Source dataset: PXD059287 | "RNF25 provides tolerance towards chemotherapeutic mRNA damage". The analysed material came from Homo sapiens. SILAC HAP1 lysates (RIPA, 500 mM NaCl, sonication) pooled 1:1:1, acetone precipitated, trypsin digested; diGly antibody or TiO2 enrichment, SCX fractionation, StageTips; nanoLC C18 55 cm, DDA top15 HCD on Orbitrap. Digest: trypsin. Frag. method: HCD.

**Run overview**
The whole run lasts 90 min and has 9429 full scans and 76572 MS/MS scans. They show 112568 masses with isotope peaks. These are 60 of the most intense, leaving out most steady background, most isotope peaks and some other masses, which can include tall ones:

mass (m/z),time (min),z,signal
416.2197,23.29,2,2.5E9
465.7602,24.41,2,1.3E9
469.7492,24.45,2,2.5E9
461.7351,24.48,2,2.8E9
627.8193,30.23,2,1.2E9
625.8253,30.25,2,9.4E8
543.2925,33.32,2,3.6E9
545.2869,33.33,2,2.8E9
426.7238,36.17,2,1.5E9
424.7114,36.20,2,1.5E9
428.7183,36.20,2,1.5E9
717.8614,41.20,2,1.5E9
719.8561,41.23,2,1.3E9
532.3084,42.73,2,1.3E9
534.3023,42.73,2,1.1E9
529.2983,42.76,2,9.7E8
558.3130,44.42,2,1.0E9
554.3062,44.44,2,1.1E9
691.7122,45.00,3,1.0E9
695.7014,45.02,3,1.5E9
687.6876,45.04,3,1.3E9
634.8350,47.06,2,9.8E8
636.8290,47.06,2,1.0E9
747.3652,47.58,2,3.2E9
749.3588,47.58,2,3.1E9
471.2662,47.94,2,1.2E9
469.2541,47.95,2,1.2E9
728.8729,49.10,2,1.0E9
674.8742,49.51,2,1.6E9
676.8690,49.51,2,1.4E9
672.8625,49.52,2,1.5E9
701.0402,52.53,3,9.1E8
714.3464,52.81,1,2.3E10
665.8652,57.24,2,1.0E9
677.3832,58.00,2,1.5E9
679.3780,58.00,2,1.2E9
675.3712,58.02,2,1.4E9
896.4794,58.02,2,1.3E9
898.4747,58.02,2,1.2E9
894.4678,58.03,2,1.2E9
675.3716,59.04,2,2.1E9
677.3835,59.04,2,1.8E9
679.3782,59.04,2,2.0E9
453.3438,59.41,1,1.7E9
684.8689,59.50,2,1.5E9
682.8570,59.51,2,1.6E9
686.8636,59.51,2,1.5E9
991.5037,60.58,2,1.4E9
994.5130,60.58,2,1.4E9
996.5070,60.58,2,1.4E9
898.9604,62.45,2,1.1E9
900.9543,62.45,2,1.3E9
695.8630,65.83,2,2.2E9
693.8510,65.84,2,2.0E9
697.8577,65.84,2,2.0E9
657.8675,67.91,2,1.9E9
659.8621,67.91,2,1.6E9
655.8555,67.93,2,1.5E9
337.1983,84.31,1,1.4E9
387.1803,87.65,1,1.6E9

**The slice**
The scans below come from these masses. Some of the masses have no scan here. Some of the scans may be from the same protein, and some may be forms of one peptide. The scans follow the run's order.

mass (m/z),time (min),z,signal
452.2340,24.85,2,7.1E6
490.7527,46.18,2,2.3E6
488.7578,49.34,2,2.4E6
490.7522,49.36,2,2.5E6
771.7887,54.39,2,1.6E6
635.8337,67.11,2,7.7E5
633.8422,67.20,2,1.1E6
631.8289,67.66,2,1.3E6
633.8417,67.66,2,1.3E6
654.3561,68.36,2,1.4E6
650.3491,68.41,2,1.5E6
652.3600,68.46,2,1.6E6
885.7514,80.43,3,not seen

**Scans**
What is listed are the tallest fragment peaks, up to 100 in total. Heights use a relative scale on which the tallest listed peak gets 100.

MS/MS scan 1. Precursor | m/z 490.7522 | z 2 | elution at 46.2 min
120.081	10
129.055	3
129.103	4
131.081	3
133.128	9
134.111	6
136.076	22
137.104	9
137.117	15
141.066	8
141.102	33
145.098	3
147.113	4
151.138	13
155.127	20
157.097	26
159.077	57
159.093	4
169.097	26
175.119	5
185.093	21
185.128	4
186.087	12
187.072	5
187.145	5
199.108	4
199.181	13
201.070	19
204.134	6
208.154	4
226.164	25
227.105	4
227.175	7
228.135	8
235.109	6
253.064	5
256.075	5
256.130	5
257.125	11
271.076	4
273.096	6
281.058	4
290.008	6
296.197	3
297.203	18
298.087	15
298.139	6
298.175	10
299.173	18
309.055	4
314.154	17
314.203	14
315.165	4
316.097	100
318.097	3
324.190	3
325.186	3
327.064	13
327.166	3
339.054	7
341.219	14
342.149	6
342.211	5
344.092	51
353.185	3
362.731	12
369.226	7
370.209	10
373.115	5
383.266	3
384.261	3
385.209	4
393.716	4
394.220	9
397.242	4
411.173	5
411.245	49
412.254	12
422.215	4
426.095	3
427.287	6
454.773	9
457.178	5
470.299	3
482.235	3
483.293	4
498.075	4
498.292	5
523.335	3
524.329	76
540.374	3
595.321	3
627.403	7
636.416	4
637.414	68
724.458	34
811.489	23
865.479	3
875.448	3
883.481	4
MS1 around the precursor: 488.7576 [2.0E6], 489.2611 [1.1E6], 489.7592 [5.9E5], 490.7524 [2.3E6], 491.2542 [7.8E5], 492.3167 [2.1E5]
Annotation: 155.127 -> y1 +K[+8.0142]; 226.164 -> y2 +A; 297.203 -> y3 +A; 411.245 -> y4 +N; 524.329 -> y5 +I; 637.414 -> y6 +L; 865.479 -> y7 +C[+125.0477]; 344.092 -> b2 +DC[+125.0477]; 457.178 -> b3 +L; 137.117 -> y1-18; 208.154 -> y2-18; 394.220 -> y4-17; 316.097 -> a2; 482.235 -> p-17^2+; 257.125 -> internal NAA; 299.173 -> internal INA; 341.219 -> internal LIN; 370.209 -> internal INAA; 412.254 -> internal LINA
Proposed peptide: DC[+125.0477]LINAAK[+8.0142]
Estimated confidence: 0.90

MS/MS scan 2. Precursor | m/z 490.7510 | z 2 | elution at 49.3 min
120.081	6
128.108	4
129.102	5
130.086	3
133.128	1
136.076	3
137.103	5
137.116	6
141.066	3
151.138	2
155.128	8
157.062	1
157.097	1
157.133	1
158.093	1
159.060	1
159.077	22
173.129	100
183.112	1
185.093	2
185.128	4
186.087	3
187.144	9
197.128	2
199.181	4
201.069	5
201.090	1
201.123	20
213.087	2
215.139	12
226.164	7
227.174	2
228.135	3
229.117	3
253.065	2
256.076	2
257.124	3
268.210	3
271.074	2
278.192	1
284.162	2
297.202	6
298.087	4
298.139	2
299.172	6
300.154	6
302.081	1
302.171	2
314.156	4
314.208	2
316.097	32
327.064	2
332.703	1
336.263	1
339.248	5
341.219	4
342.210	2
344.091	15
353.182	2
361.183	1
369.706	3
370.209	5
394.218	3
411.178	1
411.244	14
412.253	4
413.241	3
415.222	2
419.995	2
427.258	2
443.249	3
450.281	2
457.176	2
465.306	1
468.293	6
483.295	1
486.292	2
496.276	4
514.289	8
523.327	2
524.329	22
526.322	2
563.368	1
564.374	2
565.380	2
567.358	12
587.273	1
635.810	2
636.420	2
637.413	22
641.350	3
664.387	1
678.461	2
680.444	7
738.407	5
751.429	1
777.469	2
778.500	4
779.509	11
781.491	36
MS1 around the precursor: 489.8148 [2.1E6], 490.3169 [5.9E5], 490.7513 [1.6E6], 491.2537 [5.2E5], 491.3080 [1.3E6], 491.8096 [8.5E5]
Same precursor as scan 1, but 3 min later. Shared peaks include that scan's b2, b3, y1, y2, y3, y4, y5 and y6.
Annotation: 155.128 -> y1 +K[+8.0142]; 226.164 -> y2 +A; 297.202 -> y3 +A; 411.244 -> y4 +N; 524.329 -> y5 +I; 637.413 -> y6 +L; 344.091 -> b2 +DC[+125.0477]; 457.176 -> b3 +L; 137.116 -> y1-18; 394.218 -> y4-17; 316.097 -> a2; 257.124 -> internal NAA; 299.172 -> internal INA; 341.219 -> internal LIN; 370.209 -> internal INAA; 412.253 -> internal LINA
Proposed peptide: DC[+125.0477]LINAAK[+8.0142]
Estimated confidence: 0.90

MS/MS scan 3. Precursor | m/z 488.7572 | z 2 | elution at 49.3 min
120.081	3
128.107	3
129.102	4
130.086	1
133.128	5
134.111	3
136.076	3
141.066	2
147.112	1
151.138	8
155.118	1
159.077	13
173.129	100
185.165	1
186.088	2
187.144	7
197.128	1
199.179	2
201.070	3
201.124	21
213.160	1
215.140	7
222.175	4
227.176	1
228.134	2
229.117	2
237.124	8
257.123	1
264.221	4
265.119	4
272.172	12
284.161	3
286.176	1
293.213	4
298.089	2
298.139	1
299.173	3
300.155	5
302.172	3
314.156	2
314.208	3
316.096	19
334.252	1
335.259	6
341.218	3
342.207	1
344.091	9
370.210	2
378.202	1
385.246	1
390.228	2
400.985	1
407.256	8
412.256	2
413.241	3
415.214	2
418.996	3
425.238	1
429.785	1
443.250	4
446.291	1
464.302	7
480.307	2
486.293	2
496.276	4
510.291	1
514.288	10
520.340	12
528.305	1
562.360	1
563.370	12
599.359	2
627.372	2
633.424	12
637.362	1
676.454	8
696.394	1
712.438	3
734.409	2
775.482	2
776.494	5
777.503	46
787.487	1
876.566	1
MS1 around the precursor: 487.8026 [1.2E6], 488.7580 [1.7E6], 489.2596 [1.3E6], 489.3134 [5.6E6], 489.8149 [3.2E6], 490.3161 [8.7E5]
Against scan 2, this peptide measures about 3.99 Da lighter. Recurring here: scan 2's b2. Shifted by that mass: scan 2's y1 to 151.138, y2 to 222.175, y3 to 293.213, y4 to 407.256, y5 to 520.340.
Annotation: 151.138 -> y1 +K[+4.0251]; 222.175 -> y2 +A; 293.213 -> y3 +A; 407.256 -> y4 +N; 520.340 -> y5 +I; 633.424 -> y6 +L; 344.091 -> b2 +DC[+125.0477]; 133.128 -> y1-18; 134.111 -> y1-17; 390.228 -> y4-17; 316.096 -> a2
Proposed peptide: DC[+125.0477]LINAAK[+4.0251]
Estimated confidence: 0.90

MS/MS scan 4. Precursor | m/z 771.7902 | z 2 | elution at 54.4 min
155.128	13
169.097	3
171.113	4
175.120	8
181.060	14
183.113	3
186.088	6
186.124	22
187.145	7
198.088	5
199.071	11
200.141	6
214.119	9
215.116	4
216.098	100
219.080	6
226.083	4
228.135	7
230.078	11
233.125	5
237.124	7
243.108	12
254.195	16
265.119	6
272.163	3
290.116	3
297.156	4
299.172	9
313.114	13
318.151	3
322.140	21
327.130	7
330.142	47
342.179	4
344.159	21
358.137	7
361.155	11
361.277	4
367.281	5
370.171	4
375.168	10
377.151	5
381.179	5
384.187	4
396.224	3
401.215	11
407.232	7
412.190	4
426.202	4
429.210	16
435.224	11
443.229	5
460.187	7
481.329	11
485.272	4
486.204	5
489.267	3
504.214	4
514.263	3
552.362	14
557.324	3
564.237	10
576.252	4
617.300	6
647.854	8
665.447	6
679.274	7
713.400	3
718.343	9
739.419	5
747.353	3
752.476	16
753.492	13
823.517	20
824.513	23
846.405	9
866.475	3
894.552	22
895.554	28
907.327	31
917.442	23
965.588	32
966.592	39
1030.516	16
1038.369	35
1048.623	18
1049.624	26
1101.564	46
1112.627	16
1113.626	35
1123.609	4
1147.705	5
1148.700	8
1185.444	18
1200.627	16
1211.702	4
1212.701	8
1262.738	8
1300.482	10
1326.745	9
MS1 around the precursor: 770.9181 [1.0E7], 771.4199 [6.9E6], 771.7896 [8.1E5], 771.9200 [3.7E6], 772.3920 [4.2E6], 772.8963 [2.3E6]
Annotation: 175.120 -> y1 +R; 564.237 -> y4 +EME; 679.274 -> y5 +D; 907.327 -> y6 +C[+125.0477]; 1038.369 -> y7 +M; 1185.444 -> y8 +F; 1300.482 -> y9 +D; 243.108 -> b3 +GAN; 358.137 -> b4 +D; 226.083 -> b3-17; 215.116 -> a3; 330.142 -> a4
Proposed peptide: GANDFMC[+125.0477]DEMER
Estimated confidence: 0.90

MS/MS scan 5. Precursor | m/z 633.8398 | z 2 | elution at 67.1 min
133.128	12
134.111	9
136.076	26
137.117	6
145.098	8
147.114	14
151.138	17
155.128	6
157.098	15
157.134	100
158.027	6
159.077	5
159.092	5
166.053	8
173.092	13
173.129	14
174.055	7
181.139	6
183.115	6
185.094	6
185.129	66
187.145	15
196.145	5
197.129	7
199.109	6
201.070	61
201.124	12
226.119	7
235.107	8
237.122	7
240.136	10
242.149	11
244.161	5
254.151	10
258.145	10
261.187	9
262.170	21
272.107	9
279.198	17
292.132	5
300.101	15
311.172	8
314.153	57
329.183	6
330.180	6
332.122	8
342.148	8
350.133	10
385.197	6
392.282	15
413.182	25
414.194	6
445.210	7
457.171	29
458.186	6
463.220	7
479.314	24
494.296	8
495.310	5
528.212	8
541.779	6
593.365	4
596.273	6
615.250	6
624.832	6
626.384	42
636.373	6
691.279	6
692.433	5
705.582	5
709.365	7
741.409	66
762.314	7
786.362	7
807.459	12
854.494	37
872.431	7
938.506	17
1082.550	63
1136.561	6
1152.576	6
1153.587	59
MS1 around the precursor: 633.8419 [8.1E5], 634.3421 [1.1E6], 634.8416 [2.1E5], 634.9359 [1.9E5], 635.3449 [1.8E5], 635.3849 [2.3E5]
Annotation: 151.138 -> y1 +K[+4.0251]; 279.198 -> y2 +Q; 392.282 -> y3 +L; 479.314 -> y4 +S; 626.384 -> y5 +F; 741.409 -> y6 +D; 854.494 -> y7 +L; 1082.550 -> y8 +C[+125.0477]; 541.779 -> y8^2+; 1153.587 -> y9 +A; 185.129 -> b2 +IA; 413.182 -> b3 +C[+125.0477]; 133.128 -> y1-18; 134.111 -> y1-17; 261.187 -> y2-18; 262.170 -> y2-17; 1136.561 -> y9-17; 157.134 -> a2; 624.832 -> p-18^2+; 173.129 -> internal SL-28; 183.115 -> internal SL-18; 201.124 -> internal SL; 235.107 -> internal FS; 242.149 -> internal LQ; 272.107 -> internal AC[+125.0477]-28; 300.101 -> internal AC[+125.0477]; 311.172 -> internal SLQ-18; 314.153 -> internal C[+125.0477]L-28; 329.183 -> internal SLQ; 332.122 -> internal DFS-18; 342.148 -> internal C[+125.0477]L; 350.133 -> internal DFS; 463.220 -> internal LDFS; 528.212 -> internal AC[+125.0477]LD
Proposed peptide: IAC[+125.0477]LDFSLQK[+4.0251]
Estimated confidence: 0.90

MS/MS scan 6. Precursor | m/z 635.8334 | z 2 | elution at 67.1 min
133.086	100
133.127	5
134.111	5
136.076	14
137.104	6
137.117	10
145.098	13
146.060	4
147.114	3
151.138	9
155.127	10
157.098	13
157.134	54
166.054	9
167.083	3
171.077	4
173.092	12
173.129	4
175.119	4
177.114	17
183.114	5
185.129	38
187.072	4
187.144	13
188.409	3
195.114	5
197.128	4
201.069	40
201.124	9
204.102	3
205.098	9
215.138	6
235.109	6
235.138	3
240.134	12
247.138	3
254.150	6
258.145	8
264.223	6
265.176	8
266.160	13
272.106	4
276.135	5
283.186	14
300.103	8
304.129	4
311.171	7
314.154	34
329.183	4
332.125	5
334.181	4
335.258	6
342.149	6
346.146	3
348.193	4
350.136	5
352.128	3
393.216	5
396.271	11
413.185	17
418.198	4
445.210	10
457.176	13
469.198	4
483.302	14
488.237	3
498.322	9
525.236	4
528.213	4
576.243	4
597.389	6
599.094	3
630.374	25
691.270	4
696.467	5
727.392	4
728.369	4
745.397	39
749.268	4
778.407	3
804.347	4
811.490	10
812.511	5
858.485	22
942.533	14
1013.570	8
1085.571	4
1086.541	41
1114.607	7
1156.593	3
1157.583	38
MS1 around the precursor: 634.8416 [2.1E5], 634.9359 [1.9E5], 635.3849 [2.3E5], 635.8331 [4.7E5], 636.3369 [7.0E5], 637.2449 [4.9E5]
Compared with scan 5, the neutral mass is about 3.99 Da heavier. The peaks in common include scan 5's b2 and b3. Shifted by that mass: that scan's y1 to 155.127, y2 to 283.186, y3 to 396.271, y4 to 483.302, y5 to 630.374.
Annotation: 155.127 -> y1 +K[+8.0142]; 283.186 -> y2 +Q; 396.271 -> y3 +L; 483.302 -> y4 +S; 630.374 -> y5 +F; 745.397 -> y6 +D; 858.485 -> y7 +L; 1086.541 -> y8 +C[+125.0477]; 1157.583 -> y9 +A; 185.129 -> b2 +IA; 413.185 -> b3 +C[+125.0477]; 137.117 -> y1-18; 265.176 -> y2-18; 266.160 -> y2-17; 727.392 -> y6-18; 728.369 -> y6-17; 157.134 -> a2; 311.171 -> internal SLQ-18; 329.183 -> internal SLQ; 332.125 -> internal DFS-18; 348.193 -> internal FSL; 350.136 -> internal DFS; 457.176 -> internal C[+125.0477]LD; 528.213 -> internal AC[+125.0477]LD
Proposed peptide: IAC[+125.0477]LDFSLQK[+8.0142]
Estimated confidence: 0.90

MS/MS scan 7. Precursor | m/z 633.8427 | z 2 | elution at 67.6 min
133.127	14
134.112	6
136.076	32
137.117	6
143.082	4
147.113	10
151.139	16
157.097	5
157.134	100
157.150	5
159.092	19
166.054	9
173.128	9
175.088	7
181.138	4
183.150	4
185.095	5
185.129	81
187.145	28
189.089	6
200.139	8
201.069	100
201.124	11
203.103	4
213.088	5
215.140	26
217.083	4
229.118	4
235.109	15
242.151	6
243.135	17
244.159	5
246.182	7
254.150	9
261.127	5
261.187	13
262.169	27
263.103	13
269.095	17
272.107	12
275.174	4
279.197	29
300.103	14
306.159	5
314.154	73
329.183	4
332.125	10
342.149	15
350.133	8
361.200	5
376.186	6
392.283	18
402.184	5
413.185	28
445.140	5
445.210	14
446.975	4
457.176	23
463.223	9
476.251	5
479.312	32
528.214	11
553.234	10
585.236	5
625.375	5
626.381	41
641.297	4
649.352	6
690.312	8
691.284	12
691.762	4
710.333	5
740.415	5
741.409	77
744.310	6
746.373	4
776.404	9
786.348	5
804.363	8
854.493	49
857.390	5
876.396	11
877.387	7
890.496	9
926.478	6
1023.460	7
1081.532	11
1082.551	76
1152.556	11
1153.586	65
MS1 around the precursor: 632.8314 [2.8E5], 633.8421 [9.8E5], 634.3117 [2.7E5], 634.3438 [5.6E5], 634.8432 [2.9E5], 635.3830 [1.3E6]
Same precursor as scan 5. Shared peaks include scan 5's y2, y3, y4, y5, y6, y7, y8 and y9.
Annotation: 151.139 -> y1 +K[+4.0251]; 279.197 -> y2 +Q; 392.283 -> y3 +L; 479.312 -> y4 +S; 626.381 -> y5 +F; 741.409 -> y6 +D; 854.493 -> y7 +L; 1082.551 -> y8 +C[+125.0477]; 1153.586 -> y9 +A; 185.129 -> b2 +IA; 413.185 -> b3 +C[+125.0477]; 641.297 -> b5 +LD; 133.127 -> y1-18; 134.112 -> y1-17; 261.187 -> y2-18; 262.169 -> y2-17; 857.390 -> b7-18; 157.134 -> a2; 173.128 -> internal SL-28; 201.124 -> internal SL; 229.118 -> internal LD; 235.109 -> internal FS; 242.151 -> internal LQ; 263.103 -> internal DF; 272.107 -> internal AC[+125.0477]-28; 300.103 -> internal AC[+125.0477]; 314.154 -> internal C[+125.0477]L-28; 329.183 -> internal SLQ; 332.125 -> internal DFS-18; 342.149 -> internal C[+125.0477]L; 350.133 -> internal DFS; 376.186 -> internal LDF; 457.176 -> internal C[+125.0477]LD; 476.251 -> internal FSLQ; 528.214 -> internal AC[+125.0477]LD
Proposed peptide: IAC[+125.0477]LDFSLQK[+4.0251]
Estimated confidence: 0.90

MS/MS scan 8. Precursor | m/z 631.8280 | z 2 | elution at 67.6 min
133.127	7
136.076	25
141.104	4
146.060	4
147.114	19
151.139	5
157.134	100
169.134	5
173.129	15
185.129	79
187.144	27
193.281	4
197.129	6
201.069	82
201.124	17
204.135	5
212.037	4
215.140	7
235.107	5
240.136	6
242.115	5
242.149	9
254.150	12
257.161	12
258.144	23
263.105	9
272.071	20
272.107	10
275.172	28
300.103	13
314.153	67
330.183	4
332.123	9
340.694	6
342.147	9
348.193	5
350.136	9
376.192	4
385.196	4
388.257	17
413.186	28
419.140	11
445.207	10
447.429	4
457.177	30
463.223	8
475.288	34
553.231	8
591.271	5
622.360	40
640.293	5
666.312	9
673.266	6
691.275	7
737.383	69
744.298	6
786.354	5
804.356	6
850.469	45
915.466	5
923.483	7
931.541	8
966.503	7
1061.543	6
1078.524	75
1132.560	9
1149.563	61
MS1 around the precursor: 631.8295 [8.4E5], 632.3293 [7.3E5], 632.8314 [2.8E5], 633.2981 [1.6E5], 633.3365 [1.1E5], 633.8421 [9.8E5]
Relative to scan 5, the neutral mass is about 4.02 Da lighter. Recurring here: that scan's b2 and b3. Shifted by that mass: that scan's y1 to 147.114, y2 to 275.172, y3 to 388.257, y4 to 475.288, y5 to 622.360.
Annotation: 147.114 -> y1 +K; 275.172 -> y2 +Q; 388.257 -> y3 +L; 475.288 -> y4 +S; 622.360 -> y5 +F; 737.383 -> y6 +D; 850.469 -> y7 +L; 1078.524 -> y8 +C[+125.0477]; 1149.563 -> y9 +A; 185.129 -> b2 +IA; 413.186 -> b3 +C[+125.0477]; 257.161 -> y2-18; 258.144 -> y2-17; 157.134 -> a2; 173.129 -> internal SL-28; 201.124 -> internal SL; 235.107 -> internal FS; 242.149 -> internal LQ; 263.105 -> internal DF; 272.107 -> internal AC[+125.0477]-28; 300.103 -> internal AC[+125.0477]; 314.153 -> internal C[+125.0477]L-28; 330.183 -> internal FSL-18; 332.123 -> internal DFS-18; 342.147 -> internal C[+125.0477]L; 348.193 -> internal FSL; 350.136 -> internal DFS; 457.177 -> internal C[+125.0477]LD; 463.223 -> internal LDFS
Proposed peptide: IAC[+125.0477]LDFSLQK
Estimated confidence: 0.90

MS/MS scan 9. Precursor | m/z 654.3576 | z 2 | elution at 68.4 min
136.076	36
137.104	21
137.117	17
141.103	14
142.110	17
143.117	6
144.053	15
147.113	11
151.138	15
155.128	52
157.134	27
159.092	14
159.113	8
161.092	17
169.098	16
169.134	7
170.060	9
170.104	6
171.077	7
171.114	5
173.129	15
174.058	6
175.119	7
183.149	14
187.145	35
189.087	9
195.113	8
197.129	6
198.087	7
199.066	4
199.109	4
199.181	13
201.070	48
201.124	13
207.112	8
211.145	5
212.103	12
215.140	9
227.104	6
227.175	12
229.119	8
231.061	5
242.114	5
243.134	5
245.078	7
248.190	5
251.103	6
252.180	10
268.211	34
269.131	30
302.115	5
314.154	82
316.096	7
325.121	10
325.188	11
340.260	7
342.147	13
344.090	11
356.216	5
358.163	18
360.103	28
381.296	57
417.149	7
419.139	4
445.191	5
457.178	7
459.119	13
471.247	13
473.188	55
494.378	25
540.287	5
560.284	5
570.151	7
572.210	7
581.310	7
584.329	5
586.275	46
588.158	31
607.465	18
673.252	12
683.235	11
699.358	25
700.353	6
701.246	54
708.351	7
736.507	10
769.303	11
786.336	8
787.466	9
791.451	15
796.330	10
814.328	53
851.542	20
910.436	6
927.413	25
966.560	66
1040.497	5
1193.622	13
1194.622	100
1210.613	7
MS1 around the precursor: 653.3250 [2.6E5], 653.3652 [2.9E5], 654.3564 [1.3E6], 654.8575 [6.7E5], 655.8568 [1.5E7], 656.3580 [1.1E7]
Annotation: 155.128 -> y1 +K[+8.0142]; 268.211 -> y2 +I; 381.296 -> y3 +L; 494.378 -> y4 +I; 607.465 -> y5 +L; 736.507 -> y6 +E; 851.542 -> y7 +D; 966.560 -> y8 +D; 1194.622 -> y9 +C[+125.0477]; 342.147 -> b2 +IC[+125.0477]; 457.178 -> b3 +D; 572.210 -> b4 +D; 701.246 -> b5 +E; 814.328 -> b6 +L; 927.413 -> b7 +I; 1040.497 -> b8 +L; 137.117 -> y1-18; 683.235 -> b5-18; 314.154 -> a2; 673.252 -> a5; 786.336 -> a6; 340.260 -> internal LIL; 356.216 -> internal ELI; 358.163 -> internal DEL; 360.103 -> internal DDE; 459.119 -> internal C[+125.0477]DD; 471.247 -> internal DELI; 473.188 -> internal DDEL; 588.158 -> internal C[+125.0477]DDE
Proposed peptide: IC[+125.0477]DDELILIK[+8.0142]
Estimated confidence: 0.90

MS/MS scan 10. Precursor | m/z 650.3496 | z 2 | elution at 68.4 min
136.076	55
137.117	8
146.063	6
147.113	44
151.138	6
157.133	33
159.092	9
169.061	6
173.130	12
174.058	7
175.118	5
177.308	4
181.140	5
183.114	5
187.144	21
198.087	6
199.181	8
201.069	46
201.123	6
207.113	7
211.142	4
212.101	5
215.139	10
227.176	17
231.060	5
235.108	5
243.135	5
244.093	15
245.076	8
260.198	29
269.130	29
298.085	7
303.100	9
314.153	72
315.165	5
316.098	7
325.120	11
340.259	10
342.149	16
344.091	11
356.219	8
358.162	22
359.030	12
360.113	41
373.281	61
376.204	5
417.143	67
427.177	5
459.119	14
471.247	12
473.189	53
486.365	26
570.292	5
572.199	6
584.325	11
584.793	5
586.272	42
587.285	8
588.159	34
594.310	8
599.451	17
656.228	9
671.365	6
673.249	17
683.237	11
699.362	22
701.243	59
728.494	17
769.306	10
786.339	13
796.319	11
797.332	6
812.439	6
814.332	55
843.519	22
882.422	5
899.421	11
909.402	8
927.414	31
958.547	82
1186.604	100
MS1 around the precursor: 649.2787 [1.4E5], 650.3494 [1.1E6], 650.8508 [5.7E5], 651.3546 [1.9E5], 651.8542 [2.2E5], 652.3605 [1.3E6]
Relative to scan 9, this peptide measures about 8.02 Da lighter. Shared peaks include scan 9's b2, b4, b5, b6 and b7. Moved by the same mass: that scan's y1 to 147.113, y2 to 260.198, y3 to 373.281, y4 to 486.365, y5 to 599.451.
Annotation: 147.113 -> y1 +K; 260.198 -> y2 +I; 373.281 -> y3 +L; 486.365 -> y4 +I; 599.451 -> y5 +L; 728.494 -> y6 +E; 843.519 -> y7 +D; 958.547 -> y8 +D; 1186.604 -> y9 +C[+125.0477]; 342.149 -> b2 +IC[+125.0477]; 572.199 -> b4 +DD; 701.243 -> b5 +E; 814.332 -> b6 +L; 927.414 -> b7 +I; 683.237 -> b5-18; 796.319 -> b6-18; 909.402 -> b7-18; 314.153 -> a2; 673.249 -> a5; 786.339 -> a6; 899.421 -> a7; 199.181 -> internal LI-28; 215.139 -> internal EL-28; 227.176 -> internal LI; 231.060 -> internal DD; 243.135 -> internal EL; 245.076 -> internal DE; 316.098 -> internal C[+125.0477]D-28; 340.259 -> internal LIL; 344.091 -> internal C[+125.0477]D; 356.219 -> internal ELI; 358.162 -> internal DEL; 459.119 -> internal C[+125.0477]DD; 471.247 -> internal DELI; 473.189 -> internal DDEL; 588.159 -> internal C[+125.0477]DDE
Proposed peptide: IC[+125.0477]DDELILIK
Estimated confidence: 0.90

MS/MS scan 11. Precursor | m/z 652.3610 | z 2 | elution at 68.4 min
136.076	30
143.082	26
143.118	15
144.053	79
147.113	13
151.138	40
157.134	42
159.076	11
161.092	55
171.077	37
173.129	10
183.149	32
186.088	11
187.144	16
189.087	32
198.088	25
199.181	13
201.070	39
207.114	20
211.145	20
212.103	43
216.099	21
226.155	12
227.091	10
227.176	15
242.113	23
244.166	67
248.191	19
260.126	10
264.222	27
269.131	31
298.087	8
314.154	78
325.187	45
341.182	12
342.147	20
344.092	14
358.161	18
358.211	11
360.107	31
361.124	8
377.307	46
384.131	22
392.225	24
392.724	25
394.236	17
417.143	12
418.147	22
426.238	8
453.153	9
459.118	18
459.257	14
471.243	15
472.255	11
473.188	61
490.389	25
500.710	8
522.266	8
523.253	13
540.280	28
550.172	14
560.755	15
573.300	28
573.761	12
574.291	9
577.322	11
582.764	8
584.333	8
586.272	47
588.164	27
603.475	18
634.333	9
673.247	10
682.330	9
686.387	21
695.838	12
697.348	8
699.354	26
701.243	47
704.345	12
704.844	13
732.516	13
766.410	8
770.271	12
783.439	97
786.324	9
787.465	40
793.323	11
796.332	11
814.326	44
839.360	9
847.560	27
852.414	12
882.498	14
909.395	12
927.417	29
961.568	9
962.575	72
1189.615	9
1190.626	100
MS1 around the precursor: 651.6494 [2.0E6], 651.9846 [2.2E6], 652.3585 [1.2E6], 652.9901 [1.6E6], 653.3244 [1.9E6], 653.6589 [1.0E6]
Compared with scan 10, the neutral mass is about 4.02 Da heavier. The peaks in common include that scan's b2, b5, b6 and b7. Moved by the same mass: scan 10's y1 to 151.138, y2 to 264.222, y3 to 377.307, y4 to 490.389, y5 to 603.475.
Annotation: 151.138 -> y1 +K[+4.0251]; 264.222 -> y2 +I; 377.307 -> y3 +L; 490.389 -> y4 +I; 603.475 -> y5 +L; 732.516 -> y6 +E; 847.560 -> y7 +D; 962.575 -> y8 +D; 1190.626 -> y9 +C[+125.0477]; 342.147 -> b2 +IC[+125.0477]; 701.243 -> b5 +DDE; 814.326 -> b6 +L; 927.417 -> b7 +I; 796.332 -> b6-18; 909.395 -> b7-18; 314.154 -> a2; 673.247 -> a5; 358.161 -> internal DEL; 360.107 -> internal DDE; 459.118 -> internal C[+125.0477]DD; 471.243 -> internal DELI; 473.188 -> internal DDEL; 588.164 -> internal C[+125.0477]DDE
Proposed peptide: IC[+125.0477]DDELILIK[+4.0251]
Estimated confidence: 0.90

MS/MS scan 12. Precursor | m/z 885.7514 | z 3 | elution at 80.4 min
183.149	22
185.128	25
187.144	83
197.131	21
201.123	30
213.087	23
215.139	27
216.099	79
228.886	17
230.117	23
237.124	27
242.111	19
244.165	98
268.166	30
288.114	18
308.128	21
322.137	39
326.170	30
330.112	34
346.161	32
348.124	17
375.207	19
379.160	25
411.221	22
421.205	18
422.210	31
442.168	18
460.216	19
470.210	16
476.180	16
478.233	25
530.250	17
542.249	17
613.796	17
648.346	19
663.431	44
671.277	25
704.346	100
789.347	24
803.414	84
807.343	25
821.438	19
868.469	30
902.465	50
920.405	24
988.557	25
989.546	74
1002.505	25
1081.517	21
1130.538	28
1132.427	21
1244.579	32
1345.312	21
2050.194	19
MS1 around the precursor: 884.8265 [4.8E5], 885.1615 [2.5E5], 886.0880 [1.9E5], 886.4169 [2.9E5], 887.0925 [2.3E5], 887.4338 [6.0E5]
Annotation: 244.165 -> y2 +PK; 375.207 -> y3 +M; 704.346 -> y7; 803.414 -> y8 +V; 902.465 -> y9 +V; 1130.538 -> y10 +C[+125.0477]; 1244.579 -> y11 +N; 216.099 -> b2 +SQ; 476.180 -> b4 +ME; 807.343 -> b7 +SML; 920.405 -> b8 +I; 613.796 -> y11-18^2+; 1081.517 -> y20-18^2+; 330.112 -> b3-17; 348.124 -> internal MES; 379.160 -> internal SGYA
Proposed peptide: SQMESMLISGYALNC[+125.0477]VVGSQGMPK
Estimated confidence: 0.90

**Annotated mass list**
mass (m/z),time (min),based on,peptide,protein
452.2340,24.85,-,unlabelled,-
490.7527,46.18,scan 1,DC[+125.0477]LINAAK[+8.0142],TCP1
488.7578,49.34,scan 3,DC[+125.0477]LINAAK[+4.0251],TCP1
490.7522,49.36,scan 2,DC[+125.0477]LINAAK[+8.0142],TCP1
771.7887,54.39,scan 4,GANDFMC[+125.0477]DEMER,TCP1
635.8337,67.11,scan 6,IAC[+125.0477]LDFSLQK[+8.0142],TCP1
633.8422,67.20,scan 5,IAC[+125.0477]LDFSLQK[+4.0251],TCP1
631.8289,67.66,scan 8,IAC[+125.0477]LDFSLQK,TCP1
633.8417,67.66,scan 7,IAC[+125.0477]LDFSLQK[+4.0251],TCP1
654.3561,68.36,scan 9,IC[+125.0477]DDELILIK[+8.0142],TCP1
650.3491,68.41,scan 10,IC[+125.0477]DDELILIK,TCP1
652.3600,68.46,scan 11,IC[+125.0477]DDELILIK[+4.0251],TCP1
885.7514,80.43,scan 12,SQMESMLISGYALNC[+125.0477]VVGSQGMPK,TCP1

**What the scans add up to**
- Scans 1, 2, 3, 4, 5, 6, 7, 8, 9, 10, 11 and 12: 5 peptides of T-complex protein 1 subunit alpha (TCP1, P17987). These scans cover residues 146-153, 204-227, 234-243, 356-365 and 379-390 of its 556 residues.